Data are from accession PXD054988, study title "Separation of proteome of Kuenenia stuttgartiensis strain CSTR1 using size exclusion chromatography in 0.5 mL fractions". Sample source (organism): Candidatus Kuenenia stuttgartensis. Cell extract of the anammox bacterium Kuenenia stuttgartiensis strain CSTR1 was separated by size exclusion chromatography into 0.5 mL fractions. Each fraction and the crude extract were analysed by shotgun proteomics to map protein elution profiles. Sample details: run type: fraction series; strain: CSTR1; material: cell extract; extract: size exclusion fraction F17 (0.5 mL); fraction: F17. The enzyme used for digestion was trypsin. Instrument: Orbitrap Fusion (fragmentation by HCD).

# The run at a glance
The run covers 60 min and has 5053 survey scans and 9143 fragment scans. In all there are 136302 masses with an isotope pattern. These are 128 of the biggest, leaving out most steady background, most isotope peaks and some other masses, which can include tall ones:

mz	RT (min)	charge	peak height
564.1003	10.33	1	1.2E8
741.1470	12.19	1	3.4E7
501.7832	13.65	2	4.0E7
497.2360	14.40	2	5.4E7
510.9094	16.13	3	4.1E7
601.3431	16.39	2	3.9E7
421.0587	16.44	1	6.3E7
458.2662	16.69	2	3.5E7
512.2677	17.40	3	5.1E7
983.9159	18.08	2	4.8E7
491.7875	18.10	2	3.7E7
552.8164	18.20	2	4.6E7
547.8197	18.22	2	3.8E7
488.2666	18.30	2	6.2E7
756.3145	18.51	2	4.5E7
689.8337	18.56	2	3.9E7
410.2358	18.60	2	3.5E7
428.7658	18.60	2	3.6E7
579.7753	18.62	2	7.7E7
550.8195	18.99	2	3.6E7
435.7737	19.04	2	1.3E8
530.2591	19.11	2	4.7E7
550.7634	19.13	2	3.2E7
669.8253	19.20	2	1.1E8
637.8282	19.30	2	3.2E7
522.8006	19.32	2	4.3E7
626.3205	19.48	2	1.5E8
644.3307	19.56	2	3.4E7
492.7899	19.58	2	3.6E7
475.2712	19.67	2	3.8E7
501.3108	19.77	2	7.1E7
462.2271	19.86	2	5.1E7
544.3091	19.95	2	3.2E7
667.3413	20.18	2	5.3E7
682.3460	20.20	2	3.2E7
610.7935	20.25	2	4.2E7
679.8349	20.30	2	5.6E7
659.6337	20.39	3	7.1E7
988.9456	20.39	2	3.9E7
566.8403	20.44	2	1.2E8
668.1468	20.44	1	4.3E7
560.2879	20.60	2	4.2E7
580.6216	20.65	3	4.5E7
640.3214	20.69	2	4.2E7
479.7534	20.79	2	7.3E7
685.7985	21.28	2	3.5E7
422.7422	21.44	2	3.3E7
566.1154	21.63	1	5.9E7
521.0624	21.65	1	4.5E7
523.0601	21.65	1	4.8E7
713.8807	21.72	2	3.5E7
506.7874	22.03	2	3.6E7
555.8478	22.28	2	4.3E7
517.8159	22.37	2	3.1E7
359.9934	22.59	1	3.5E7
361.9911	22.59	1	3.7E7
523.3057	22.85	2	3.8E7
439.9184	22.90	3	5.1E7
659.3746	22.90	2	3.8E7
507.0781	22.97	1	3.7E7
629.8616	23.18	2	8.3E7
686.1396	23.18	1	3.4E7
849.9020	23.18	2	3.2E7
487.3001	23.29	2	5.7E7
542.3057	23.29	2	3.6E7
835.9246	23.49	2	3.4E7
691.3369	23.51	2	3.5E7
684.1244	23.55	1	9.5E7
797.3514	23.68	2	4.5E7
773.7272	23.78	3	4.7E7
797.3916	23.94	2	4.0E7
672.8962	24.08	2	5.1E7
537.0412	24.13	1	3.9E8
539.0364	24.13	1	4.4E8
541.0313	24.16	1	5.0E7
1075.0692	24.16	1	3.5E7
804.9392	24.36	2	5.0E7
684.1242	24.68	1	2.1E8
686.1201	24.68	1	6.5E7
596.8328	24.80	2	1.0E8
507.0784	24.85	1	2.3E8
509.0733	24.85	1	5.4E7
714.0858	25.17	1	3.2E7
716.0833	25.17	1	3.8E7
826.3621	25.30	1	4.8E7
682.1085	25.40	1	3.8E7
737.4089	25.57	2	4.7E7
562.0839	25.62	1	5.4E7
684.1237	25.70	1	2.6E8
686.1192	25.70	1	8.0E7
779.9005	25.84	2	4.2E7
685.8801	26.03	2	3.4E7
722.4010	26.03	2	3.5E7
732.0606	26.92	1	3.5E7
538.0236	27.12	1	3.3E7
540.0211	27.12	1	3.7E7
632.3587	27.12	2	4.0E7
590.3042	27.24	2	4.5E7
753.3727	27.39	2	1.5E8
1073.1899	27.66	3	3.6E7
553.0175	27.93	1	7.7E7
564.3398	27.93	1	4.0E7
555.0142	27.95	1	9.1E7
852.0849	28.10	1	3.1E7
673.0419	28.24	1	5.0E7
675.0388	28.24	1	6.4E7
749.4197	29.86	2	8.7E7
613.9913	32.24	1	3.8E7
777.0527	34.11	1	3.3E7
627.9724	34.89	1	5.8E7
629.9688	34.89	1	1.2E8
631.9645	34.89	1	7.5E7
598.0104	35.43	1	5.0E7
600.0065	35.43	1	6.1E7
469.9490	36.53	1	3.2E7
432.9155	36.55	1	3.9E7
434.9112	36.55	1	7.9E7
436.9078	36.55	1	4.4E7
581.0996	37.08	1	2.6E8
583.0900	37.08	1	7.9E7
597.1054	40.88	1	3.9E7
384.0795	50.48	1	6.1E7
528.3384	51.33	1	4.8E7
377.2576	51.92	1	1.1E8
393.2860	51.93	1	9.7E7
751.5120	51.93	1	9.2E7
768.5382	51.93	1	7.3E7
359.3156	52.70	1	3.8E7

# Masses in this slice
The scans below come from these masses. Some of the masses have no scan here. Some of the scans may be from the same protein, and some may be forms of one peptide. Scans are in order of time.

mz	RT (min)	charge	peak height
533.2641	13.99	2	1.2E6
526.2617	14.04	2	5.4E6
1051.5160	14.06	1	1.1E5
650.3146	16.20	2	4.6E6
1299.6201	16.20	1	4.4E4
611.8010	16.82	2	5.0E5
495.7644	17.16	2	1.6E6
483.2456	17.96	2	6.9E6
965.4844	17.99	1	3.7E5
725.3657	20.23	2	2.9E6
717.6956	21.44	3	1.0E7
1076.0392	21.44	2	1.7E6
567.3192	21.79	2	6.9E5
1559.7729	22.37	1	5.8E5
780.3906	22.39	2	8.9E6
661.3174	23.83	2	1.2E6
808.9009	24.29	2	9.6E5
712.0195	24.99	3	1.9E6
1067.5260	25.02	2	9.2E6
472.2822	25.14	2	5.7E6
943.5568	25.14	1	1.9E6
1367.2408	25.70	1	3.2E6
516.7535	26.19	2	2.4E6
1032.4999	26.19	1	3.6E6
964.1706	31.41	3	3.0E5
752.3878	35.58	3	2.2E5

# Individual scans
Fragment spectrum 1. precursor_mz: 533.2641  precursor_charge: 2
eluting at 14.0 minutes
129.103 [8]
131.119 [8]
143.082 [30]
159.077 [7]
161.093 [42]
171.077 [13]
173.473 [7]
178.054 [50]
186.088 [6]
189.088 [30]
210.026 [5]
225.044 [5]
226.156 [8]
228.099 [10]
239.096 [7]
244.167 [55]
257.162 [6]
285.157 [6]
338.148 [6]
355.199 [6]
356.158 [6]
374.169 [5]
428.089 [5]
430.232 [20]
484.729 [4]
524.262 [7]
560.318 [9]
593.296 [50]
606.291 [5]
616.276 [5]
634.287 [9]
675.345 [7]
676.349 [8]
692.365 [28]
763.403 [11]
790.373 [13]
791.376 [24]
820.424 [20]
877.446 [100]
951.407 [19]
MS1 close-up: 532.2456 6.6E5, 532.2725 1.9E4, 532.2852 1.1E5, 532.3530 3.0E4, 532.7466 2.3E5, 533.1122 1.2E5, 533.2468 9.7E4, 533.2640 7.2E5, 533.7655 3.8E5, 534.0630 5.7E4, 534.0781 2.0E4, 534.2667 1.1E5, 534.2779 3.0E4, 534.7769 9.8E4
Identified fragments: y2 at 244.167 | y4 at 430.232 | y5 at 593.296 | y6 at 692.365 | y7 at 763.403 | y8 at 820.424 | y9 at 877.446 | b2 at 189.088 | b5 at 374.169 | y1-H2O at 129.103 | y2-H2O at 226.156 | y3-H2O at 355.199 | b2-H2O at 171.077 | b3-H2O at 228.099 | b5-H2O at 356.158 | a2 at 161.093 | p-H2O++ at 524.262 | int(TG) at 159.077 | int(GGA) at 186.088 | int(GGAV) at 285.157
Proposed peptide: STGGAVYGEPK, confident

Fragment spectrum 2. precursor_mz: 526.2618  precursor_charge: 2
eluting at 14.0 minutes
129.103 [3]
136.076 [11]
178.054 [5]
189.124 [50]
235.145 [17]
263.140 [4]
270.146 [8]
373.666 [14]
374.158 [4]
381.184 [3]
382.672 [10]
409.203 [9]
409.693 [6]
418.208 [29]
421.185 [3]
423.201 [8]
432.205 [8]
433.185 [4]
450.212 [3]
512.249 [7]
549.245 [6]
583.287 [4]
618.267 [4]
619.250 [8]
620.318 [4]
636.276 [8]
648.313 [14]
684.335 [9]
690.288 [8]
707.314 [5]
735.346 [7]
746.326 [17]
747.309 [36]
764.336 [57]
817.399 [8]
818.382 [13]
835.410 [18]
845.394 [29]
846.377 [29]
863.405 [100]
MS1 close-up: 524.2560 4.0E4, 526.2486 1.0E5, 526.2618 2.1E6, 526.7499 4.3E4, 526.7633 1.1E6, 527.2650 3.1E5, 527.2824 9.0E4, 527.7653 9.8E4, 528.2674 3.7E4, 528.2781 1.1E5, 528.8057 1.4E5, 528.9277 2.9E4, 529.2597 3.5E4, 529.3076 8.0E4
Identified fragments: y2 at 189.124 | b4 at 450.212 | b6 at 636.276 | b7 at 707.314 | b8 at 764.336 | b8++ at 382.672 | b9 at 863.405 | b9++ at 432.205 | b4-NH3 at 433.185 | b6-H2O at 618.267 | b6-NH3 at 619.250 | b7-NH3 at 690.288 | b8-H2O at 746.326 | b8-NH3 at 747.309 | b8-H2O++ at 373.666 | b8-NH3++ at 374.158 | b9-H2O at 845.394 | b9-NH3 at 846.377 | b9-H2O++ at 423.201 | a9 at 835.410 | int(PHGE) at 421.185 | int(PHGEAG) at 549.245
Proposed peptide: QSPHGEAGVVA, confident

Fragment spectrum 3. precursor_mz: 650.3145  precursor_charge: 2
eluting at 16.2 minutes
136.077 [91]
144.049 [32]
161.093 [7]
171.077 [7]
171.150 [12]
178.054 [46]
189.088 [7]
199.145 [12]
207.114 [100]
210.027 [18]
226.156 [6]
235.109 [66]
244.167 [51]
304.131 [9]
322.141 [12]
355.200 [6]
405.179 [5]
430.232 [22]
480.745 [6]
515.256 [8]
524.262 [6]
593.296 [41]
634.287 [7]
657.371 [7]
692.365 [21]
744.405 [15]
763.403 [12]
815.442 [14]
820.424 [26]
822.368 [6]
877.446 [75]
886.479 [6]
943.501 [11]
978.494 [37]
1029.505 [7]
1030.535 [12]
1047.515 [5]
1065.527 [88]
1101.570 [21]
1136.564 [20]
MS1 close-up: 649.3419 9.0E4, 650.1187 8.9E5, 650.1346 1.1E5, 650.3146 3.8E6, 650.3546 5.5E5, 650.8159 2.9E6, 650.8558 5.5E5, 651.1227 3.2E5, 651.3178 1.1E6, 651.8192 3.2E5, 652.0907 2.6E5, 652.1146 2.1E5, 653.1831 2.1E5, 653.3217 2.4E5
Against scan 1, the neutral mass is about 234.10 Da heavier. Shared peaks include that scan's y2, y4, y5, y6, y7, y8 and y9.
Identified fragments: y2 at 244.167 | y4 at 430.232 | y5 at 593.296 | y6 at 692.365 | y7 at 763.403 | y8 at 820.424 | y9 at 877.446 | y10 at 978.494 | y11 at 1065.527 | y12 at 1136.564 | b2 at 235.109 | b3 at 322.141 | y2-H2O at 226.156 | y3-H2O at 355.200 | y10-H2O++ at 480.745 | y11-H2O at 1047.515 | y11-H2O++ at 524.262 | b3-H2O at 304.131 | b4-H2O at 405.179 | a2 at 207.114 | int(ST-CO) at 161.093 | int(ST-H2O) at 171.077 | int(ST) at 189.088 | imm Y at 136.077
Proposed peptide: YASTGGAVYGEPK, confident

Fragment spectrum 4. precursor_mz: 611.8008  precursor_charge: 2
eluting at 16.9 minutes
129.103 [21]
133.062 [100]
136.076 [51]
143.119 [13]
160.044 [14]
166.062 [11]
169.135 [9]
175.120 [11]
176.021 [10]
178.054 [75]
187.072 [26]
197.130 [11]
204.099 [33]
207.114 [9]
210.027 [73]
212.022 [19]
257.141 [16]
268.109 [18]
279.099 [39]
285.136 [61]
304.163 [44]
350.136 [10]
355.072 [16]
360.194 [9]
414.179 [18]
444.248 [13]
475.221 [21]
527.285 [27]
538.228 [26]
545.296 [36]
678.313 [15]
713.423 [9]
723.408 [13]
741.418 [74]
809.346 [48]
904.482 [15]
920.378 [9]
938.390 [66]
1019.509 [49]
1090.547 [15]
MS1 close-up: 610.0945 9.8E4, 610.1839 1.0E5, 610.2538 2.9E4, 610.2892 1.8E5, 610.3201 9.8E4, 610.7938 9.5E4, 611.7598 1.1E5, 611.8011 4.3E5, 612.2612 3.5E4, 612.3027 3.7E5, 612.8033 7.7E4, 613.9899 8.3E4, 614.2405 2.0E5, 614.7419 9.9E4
Identified fragments: y1 at 133.062 | y2 at 204.099 | y6 at 678.313 | b4 at 444.248 | b5 at 545.296 | b7 at 741.418 | b8 at 904.482 | b9 at 1019.509 | b10 at 1090.547 | y2-NH3 at 187.072 | b5-H2O at 527.285 | b7-H2O at 723.408 | a7 at 713.423 | int(PV-CO) at 169.135 | int(PV) at 197.130 | int(YD) at 279.099 | int(YDA) at 350.136 | int(PVY) at 360.194 | int(PVYD) at 475.221 | imm Y at 136.076
Proposed peptide: KSVETPVYDAN, confident

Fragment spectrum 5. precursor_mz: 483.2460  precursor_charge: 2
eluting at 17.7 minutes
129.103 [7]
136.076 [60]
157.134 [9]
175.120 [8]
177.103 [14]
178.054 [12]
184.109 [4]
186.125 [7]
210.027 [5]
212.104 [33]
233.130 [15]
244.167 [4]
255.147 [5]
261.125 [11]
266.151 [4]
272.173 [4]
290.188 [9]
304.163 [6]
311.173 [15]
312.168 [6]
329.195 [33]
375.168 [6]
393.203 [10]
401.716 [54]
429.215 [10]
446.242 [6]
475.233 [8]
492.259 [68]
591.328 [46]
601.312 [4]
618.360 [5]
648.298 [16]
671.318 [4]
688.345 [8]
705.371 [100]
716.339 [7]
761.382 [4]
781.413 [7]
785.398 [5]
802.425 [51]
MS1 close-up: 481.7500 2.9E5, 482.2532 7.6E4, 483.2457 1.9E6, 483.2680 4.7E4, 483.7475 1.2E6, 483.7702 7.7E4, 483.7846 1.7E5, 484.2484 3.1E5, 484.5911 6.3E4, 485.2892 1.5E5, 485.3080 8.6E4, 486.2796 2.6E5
Identified fragments: y1 at 175.120 | y2 at 272.173 | y3 at 329.195 | y4 at 492.259 | y5 at 591.328 | y6 at 705.371 | y7 at 802.425 | y7++ at 401.716 | b2 at 261.125 | b3 at 375.168 | y2-NH3 at 255.147 | y3-NH3 at 312.168 | y4-NH3 at 475.233 | y6-NH3 at 688.345 | y7-NH3 at 785.398 | y7-NH3++ at 393.203 | a2 at 233.130 | int(PN-CO) at 184.109 | int(PN) at 212.104 | int(PNV) at 311.173 | imm Y at 136.076
Proposed peptide: YPNVYGPR, confident

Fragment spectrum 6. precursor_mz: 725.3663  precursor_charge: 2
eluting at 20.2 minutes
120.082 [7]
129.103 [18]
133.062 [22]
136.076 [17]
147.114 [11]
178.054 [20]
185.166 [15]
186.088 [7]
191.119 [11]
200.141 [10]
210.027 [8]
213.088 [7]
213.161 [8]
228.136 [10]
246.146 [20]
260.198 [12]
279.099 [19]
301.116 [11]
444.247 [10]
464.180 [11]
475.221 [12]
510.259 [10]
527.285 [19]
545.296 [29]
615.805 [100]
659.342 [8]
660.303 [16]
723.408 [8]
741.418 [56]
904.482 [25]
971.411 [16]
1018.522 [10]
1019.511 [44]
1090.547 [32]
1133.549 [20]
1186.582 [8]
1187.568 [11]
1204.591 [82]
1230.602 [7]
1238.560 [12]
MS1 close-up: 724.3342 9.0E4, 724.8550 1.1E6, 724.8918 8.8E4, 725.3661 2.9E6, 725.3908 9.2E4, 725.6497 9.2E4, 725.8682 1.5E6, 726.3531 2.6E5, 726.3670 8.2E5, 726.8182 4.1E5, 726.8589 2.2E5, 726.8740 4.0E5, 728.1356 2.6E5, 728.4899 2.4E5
Relative to scan 4, this peptide measures about 227.13 Da heavier. Shared peaks include that scan's b4, b5, b7, b8, b9, b10 and y1.
Identified fragments: y1 at 133.062 | y2 at 246.146 | b4 at 444.247 | b5 at 545.296 | b7 at 741.418 | b8 at 904.482 | b9 at 1019.511 | b9++ at 510.259 | b10 at 1090.547 | b11 at 1204.591 | b12++ at 659.342 | y2-H2O at 228.136 | b5-H2O at 527.285 | b7-H2O at 723.408 | b11-H2O at 1186.582 | b11-NH3 at 1187.568 | int(AN) at 186.088 | int(YD) at 279.099 | int(DAN) at 301.116 | int(YDAN) at 464.180 | int(PVYD) at 475.221 | int(PVYDAN) at 660.303 | imm Y at 136.076
Proposed peptide: KSVETPVYDANIN, confident

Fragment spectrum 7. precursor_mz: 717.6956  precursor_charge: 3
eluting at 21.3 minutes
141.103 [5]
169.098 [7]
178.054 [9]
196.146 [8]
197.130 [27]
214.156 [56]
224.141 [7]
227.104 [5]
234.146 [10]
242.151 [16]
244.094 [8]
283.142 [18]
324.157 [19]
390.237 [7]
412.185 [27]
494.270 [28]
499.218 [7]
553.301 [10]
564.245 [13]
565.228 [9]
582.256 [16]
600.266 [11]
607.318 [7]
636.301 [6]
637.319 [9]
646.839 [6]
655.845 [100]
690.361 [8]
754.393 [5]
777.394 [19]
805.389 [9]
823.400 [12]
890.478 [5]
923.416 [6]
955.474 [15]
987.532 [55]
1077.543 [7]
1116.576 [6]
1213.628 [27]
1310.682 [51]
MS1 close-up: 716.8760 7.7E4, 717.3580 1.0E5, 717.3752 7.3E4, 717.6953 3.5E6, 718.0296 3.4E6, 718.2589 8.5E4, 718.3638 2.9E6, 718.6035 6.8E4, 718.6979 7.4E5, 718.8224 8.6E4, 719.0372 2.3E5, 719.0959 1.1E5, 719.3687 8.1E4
Identified fragments: y2 at 234.146 | y4 at 390.237 | y5 at 553.301 | y6 at 690.361 | y7 at 777.394 | y8 at 890.478 | y9 at 987.532 | y9++ at 494.270 | y10 at 1116.576 | y11 at 1213.628 | y11++ at 607.318 | y12 at 1310.682 | y12++ at 655.845 | y18++ at 955.474 | y18+++ at 637.319 | b2 at 242.151 | y12-H2O++ at 646.839 | b2-H2O at 224.141 | b6-NH3 at 636.301 | b8-H2O at 823.400 | a2 at 214.156 | int(PA-CO) at 141.103 | int(PA) at 169.098 | int(PE) at 227.104 | int(NE) at 244.094 | int(PAN) at 283.142 | int(PPE) at 324.157 | int(PANE) at 412.185 | int(PANES) at 499.218 | int(PANEST) at 600.266
Proposed peptide: QLPANESTPPEPLSHYGVSK, confident

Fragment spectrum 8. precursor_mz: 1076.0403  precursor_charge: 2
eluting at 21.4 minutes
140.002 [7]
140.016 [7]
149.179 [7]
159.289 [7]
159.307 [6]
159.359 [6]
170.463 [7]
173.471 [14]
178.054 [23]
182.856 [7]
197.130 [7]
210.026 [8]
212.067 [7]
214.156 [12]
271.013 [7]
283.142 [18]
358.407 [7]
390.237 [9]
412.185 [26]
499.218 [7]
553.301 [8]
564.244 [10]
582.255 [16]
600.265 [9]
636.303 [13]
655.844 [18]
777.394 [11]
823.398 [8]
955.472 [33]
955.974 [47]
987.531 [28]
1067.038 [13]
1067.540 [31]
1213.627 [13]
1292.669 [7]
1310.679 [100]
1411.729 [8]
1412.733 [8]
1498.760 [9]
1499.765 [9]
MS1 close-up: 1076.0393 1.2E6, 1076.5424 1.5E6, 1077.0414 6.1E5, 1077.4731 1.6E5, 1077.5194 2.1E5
Same neutral mass as scan 7, at another charge and at about the same time. Recurring here: that scan's y4, y5, y7, y9, y11, y12, y12++ and y18++.
Identified fragments: y4 at 390.237 | y5 at 553.301 | y7 at 777.394 | y9 at 987.531 | y11 at 1213.627 | y12 at 1310.679 | y12++ at 655.844 | y13 at 1411.729 | y14 at 1498.760 | y18++ at 955.472 | y12-H2O at 1292.669 | b6-NH3 at 636.303 | b8-H2O at 823.398 | a2 at 214.156 | p-H2O++ at 1067.038 | p-NH3++ at 1067.540 | int(PAN) at 283.142 | int(PANE) at 412.185 | int(PANES) at 499.218 | int(PANEST) at 600.265 | y18++ M+1 at 955.974 | y13 M+1 at 1412.733 | y14 M+1 at 1499.765
Proposed peptide: QLPANESTPPEPLSHYGVSK, fairly confident

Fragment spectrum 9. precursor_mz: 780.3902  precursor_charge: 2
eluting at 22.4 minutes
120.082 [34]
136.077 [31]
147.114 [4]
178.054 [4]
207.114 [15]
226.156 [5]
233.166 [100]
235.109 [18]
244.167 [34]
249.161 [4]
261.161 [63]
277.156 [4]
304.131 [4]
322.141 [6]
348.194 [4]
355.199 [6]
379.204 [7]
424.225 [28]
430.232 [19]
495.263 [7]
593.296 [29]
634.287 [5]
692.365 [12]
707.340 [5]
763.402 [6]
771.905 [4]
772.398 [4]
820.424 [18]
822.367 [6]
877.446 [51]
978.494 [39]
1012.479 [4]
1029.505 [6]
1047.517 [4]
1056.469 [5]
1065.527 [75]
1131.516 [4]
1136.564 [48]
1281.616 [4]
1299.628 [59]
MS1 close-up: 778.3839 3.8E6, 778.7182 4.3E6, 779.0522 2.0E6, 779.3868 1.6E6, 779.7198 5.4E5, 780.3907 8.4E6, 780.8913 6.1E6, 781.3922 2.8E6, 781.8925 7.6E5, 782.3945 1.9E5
Compared with scan 3, the neutral mass is about 260.15 Da heavier. The peaks in common include scan 3's y5, y6, y7, y8, y9, y10, y11 and y12. Moved by the same mass: scan 3's b2 to 495.263 (b4 here).
Identified fragments: y1 at 147.114 | y2 at 244.167 | y4 at 430.232 | y5 at 593.296 | y6 at 692.365 | y7 at 763.402 | y8 at 820.424 | y9 at 877.446 | y10 at 978.494 | y11 at 1065.527 | y12 at 1136.564 | y13 at 1299.628 | b2 at 261.161 | b3 at 424.225 | b4 at 495.263 | y2-H2O at 226.156 | y3-H2O at 355.199 | y11-H2O at 1047.517 | y13-H2O at 1281.616 | a2 at 233.166 | int(YA-CO) at 207.114 | int(YA) at 235.109 | int(IY-CO) at 249.161 | int(IY) at 277.156 | int(YAS-H2O) at 304.131 | int(YAS) at 322.141 | int(IYA) at 348.194 | imm F at 120.082 | imm Y at 136.077
Proposed peptide: FIYASTGGAVYGEPK, confident

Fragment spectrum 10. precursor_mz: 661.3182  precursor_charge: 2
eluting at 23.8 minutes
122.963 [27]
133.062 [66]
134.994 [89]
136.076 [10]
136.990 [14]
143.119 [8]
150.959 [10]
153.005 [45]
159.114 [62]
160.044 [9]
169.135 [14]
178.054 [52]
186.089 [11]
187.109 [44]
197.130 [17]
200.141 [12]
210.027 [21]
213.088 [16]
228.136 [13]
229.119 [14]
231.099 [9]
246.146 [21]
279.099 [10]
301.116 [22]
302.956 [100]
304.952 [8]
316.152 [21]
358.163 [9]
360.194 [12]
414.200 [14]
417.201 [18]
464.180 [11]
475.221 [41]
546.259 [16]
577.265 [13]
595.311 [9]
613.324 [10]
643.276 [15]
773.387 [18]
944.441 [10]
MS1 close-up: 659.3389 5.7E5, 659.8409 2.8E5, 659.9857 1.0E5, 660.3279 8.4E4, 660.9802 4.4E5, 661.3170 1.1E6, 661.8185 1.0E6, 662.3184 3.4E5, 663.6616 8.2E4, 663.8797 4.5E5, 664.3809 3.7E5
Compared with scan 6, this peptide measures about 128.10 Da lighter. Recurring here: scan 6's y1 and y2. Shifted by that mass: that scan's b4 to 316.152 (b3 here), b5 to 417.201 (b4 here), b7 to 613.324 (b6 here).
Identified fragments: y1 at 133.062 | y2 at 246.146 | y3 at 360.194 | y5 at 546.259 | b2 at 187.109 | b3 at 316.152 | b4 at 417.201 | b6 at 613.324 | y2-H2O at 228.136 | y2-NH3 at 229.119 | y4-NH3 at 414.200 | b6-H2O at 595.311 | b9-H2O at 944.441 | a2 at 159.114 | int(DAN) at 301.116 | int(YDAN) at 464.180 | int(PVYD) at 475.221 | imm Y at 136.076
Proposed peptide: SVETPVYDANIN, confident

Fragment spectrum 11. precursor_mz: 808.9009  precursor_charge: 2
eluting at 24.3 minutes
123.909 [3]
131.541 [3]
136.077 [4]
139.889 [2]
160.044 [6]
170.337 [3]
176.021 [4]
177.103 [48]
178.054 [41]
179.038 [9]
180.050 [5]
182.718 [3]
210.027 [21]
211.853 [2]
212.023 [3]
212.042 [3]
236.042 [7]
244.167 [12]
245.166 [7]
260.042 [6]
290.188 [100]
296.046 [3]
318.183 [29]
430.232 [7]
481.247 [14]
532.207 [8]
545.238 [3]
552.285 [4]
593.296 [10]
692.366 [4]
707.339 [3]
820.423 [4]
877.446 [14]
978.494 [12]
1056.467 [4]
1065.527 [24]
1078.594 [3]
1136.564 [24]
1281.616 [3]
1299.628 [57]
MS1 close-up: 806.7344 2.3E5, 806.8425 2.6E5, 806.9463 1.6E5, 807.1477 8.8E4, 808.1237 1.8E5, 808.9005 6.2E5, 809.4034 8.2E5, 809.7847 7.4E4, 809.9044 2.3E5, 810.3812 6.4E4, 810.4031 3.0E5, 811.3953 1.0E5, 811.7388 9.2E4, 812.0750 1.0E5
Compared with scan 9, the neutral mass is about 57.02 Da heavier. Shared peaks include scan 9's y5, y6, y8, y9, y10, y11, y12 and y13. Moved by the same mass: scan 9's b2 to 318.183, b3 to 481.247, b4 to 552.285.
Identified fragments: y2 at 244.167 | y4 at 430.232 | y5 at 593.296 | y6 at 692.366 | y8 at 820.423 | y9 at 877.446 | y10 at 978.494 | y11 at 1065.527 | y12 at 1136.564 | y13 at 1299.628 | b2 at 318.183 | b3 at 481.247 | b4 at 552.285 | y13-H2O at 1281.616 | a1 at 177.103 | a2 at 290.188 | imm Y at 136.077
Proposed peptide: (cam)-FIYASTGGAVYGEPK, leaning

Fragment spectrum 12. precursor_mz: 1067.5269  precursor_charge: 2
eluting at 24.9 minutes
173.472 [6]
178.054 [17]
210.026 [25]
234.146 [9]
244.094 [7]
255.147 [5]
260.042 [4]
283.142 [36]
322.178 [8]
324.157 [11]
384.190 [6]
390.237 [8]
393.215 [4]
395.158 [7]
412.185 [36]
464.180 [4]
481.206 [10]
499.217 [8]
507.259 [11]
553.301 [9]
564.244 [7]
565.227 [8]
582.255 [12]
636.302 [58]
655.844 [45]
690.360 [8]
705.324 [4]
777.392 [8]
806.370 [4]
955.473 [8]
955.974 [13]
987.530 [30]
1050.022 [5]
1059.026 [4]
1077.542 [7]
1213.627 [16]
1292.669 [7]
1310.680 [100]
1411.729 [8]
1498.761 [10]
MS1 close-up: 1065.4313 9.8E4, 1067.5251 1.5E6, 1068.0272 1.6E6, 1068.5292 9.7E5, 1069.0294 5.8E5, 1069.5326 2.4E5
Compared with scan 7, the neutral mass is about 17.03 Da lighter. The peaks in common include scan 7's y5, y6, y7, y9, y11, y12, y12++ and y18++.
Identified fragments: y2 at 234.146 | y4 at 390.237 | y5 at 553.301 | y6 at 690.360 | y7 at 777.392 | y9 at 987.530 | y11 at 1213.627 | y12 at 1310.680 | y12++ at 655.844 | y13 at 1411.729 | y14 at 1498.761 | y18++ at 955.473 | b3 at 322.178 | b4 at 393.215 | b5 at 507.259 | b6 at 636.302 | y12-H2O at 1292.669 | b7-H2O at 705.324 | b8-H2O at 806.370 | p-NH3++ at 1059.026 | int(NE) at 244.094 | int(PAN) at 283.142 | int(PPE) at 324.157 | int(PANE) at 412.185 | int(PANES) at 499.217 | y18++ M+1 at 955.974
Proposed peptide: (pyro)-QLPANESTPPEPLSHYGVSK, confident

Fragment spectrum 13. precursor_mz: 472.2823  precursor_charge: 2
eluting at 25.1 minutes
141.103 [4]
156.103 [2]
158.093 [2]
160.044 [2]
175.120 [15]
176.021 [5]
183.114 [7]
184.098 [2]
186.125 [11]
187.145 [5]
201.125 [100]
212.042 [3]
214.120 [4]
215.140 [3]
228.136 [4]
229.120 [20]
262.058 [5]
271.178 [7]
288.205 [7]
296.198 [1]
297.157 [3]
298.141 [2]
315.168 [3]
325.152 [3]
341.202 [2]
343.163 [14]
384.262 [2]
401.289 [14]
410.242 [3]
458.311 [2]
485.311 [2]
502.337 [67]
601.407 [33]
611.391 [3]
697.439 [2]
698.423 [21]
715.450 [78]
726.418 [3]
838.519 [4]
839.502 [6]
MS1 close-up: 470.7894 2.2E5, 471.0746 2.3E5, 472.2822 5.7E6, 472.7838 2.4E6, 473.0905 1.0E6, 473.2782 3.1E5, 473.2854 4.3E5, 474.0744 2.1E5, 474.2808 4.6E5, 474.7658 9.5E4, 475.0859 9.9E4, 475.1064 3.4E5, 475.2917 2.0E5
Identified fragments: y1 at 175.120 | y2 at 288.205 | y3 at 401.289 | y4 at 502.337 | y5 at 601.407 | y6 at 715.450 | b2 at 229.120 | b3 at 343.163 | y1-NH3 at 158.093 | y2-NH3 at 271.178 | y3-NH3 at 384.262 | y4-NH3 at 485.311 | y6-H2O at 697.439 | y6-NH3 at 698.423 | b3-H2O at 325.152 | a2 at 201.125 | a3 at 315.168 | int(NV-CO) at 186.125 | int(TI-CO) at 187.145 | int(NV) at 214.120 | int(TI) at 215.140 | int(LN) at 228.136
Proposed peptide: DLNVTILR, confident

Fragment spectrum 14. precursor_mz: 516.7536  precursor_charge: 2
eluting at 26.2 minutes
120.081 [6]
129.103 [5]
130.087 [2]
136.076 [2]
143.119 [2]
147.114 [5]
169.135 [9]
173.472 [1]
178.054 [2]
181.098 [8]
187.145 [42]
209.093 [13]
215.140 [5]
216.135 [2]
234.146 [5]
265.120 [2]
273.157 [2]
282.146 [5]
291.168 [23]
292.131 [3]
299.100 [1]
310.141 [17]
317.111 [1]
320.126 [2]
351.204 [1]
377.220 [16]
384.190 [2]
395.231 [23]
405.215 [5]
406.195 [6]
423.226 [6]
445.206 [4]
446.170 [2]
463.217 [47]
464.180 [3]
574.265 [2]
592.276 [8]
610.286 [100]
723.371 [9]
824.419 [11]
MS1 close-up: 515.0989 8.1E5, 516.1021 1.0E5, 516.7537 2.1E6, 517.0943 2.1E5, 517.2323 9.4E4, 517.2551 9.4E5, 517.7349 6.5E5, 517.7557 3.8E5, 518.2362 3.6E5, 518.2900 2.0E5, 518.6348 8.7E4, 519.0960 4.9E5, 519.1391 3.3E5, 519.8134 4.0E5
Identified fragments: y1 at 147.114 | y2 at 234.146 | y3 at 291.168 | y4 at 406.195 | y5 at 463.217 | y6 at 610.286 | y7 at 723.371 | y8 at 824.419 | b2 at 209.093 | b3 at 310.141 | b4 at 423.226 | y1-H2O at 129.103 | y1-NH3 at 130.087 | y2-H2O at 216.135 | y3-H2O at 273.157 | y5-H2O at 445.206 | y6-H2O at 592.276 | b3-H2O at 292.131 | b4-H2O at 405.215 | a2 at 181.098 | a3 at 282.146 | a4 at 395.231 | int(TI-CO) at 187.145 | int(TI) at 215.140 | int(GDGS) at 317.111 | int(FGD) at 320.126 | imm F at 120.081
Proposed peptide: (pyro)-QPTIFGDGSK, confident

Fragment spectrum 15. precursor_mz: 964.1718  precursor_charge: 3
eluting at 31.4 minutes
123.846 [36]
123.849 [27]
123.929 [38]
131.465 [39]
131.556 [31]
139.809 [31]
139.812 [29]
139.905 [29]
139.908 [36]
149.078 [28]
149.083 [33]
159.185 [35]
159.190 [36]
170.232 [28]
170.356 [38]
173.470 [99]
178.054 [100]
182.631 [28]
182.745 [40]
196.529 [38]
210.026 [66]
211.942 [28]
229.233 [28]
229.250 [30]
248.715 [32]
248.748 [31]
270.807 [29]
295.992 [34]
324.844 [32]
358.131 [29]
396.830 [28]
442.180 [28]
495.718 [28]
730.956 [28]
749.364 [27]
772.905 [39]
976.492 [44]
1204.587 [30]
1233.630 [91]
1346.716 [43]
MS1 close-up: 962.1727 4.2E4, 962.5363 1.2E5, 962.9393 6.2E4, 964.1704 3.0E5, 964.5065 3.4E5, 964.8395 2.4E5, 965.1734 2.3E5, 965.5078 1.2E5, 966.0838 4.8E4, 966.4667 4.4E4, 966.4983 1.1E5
Identified fragments: y6 at 749.364 | y8 at 976.492 | y11 at 1233.630 | y12 at 1346.716 | b11 at 1204.587 | b14++ at 772.905
Proposed peptide: KSVETPVYDANINILGSLNLC(cam)QLSNK, tentative

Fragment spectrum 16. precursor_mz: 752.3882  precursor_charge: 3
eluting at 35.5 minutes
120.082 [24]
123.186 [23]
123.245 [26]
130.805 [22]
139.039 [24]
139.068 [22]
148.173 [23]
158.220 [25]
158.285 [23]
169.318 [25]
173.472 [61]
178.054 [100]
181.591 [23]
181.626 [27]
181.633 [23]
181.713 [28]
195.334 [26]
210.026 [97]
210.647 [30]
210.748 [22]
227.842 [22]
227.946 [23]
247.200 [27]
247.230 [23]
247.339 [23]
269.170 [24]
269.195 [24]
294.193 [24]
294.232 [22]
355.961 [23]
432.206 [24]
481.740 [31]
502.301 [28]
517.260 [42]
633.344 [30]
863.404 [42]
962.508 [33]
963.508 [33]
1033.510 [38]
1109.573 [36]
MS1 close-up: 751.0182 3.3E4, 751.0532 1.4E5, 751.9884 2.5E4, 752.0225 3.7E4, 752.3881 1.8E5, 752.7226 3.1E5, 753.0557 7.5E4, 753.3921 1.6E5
Identified fragments: y4 at 502.301 | y5 at 633.344 | y8 at 962.508 | y9 at 1109.573 | b9 at 863.404 | b9++ at 432.206 | b10++ at 481.740 | b11 at 1033.510 | b11++ at 517.260 | imm F at 120.082 | y8 M+1 at 963.508
Proposed peptide: QSPHGEAGVVAIFSELMLQNK, fairly confident

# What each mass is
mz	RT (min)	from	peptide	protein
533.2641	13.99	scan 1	STGGAVYGEPK	RmlB
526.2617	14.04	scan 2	QSPHGEAGVVA	RmlB
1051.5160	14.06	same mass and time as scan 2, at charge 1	QSPHGEAGVVA	RmlB
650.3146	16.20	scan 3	YASTGGAVYGEPK	RmlB
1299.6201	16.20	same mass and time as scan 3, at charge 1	YASTGGAVYGEPK	RmlB
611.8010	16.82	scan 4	KSVETPVYDAN	RmlB
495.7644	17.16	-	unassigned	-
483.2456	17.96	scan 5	YPNVYGPR	RmlB
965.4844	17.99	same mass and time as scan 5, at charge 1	YPNVYGPR	RmlB
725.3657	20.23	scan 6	KSVETPVYDANIN	RmlB
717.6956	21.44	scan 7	QLPANESTPPEPLSHYGVSK	RmlB
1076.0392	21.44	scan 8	QLPANESTPPEPLSHYGVSK	RmlB
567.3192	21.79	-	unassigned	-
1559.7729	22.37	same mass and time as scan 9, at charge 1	FIYASTGGAVYGEPK	RmlB
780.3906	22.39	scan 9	FIYASTGGAVYGEPK	RmlB
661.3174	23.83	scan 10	SVETPVYDANIN	RmlB
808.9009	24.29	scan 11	(cam)-FIYASTGGAVYGEPK (uncertain)	RmlB, if the peptide is right
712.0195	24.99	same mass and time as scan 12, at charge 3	(pyro)-QLPANESTPPEPLSHYGVSK	RmlB
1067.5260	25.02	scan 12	(pyro)-QLPANESTPPEPLSHYGVSK	RmlB
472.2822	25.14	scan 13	DLNVTILR	RmlB
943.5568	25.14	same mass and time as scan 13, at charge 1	DLNVTILR	RmlB
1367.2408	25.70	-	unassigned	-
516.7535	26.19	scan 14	(pyro)-QPTIFGDGSK	RmlB
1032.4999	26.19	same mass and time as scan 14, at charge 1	(pyro)-QPTIFGDGSK	RmlB
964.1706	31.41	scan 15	KSVETPVYDANINILGSLNLC(cam)QLSNK (uncertain)	RmlB, if the peptide is right
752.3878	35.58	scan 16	QSPHGEAGVVAIFSELMLQNK	RmlB

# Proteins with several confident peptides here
- Scans 1, 2, 3, 4, 5, 6, 7, 8, 9, 10, 12, 13, 14 and 16: 12 peptides of Putative UDP-glucose 4-epimerase (RmlB, Q1Q482, Kuenenia stuttgartiensis). These scans cover residues 81-93, 112-146 and 161-207 of its 319 residues. Scans 11 and 15 may belong here too.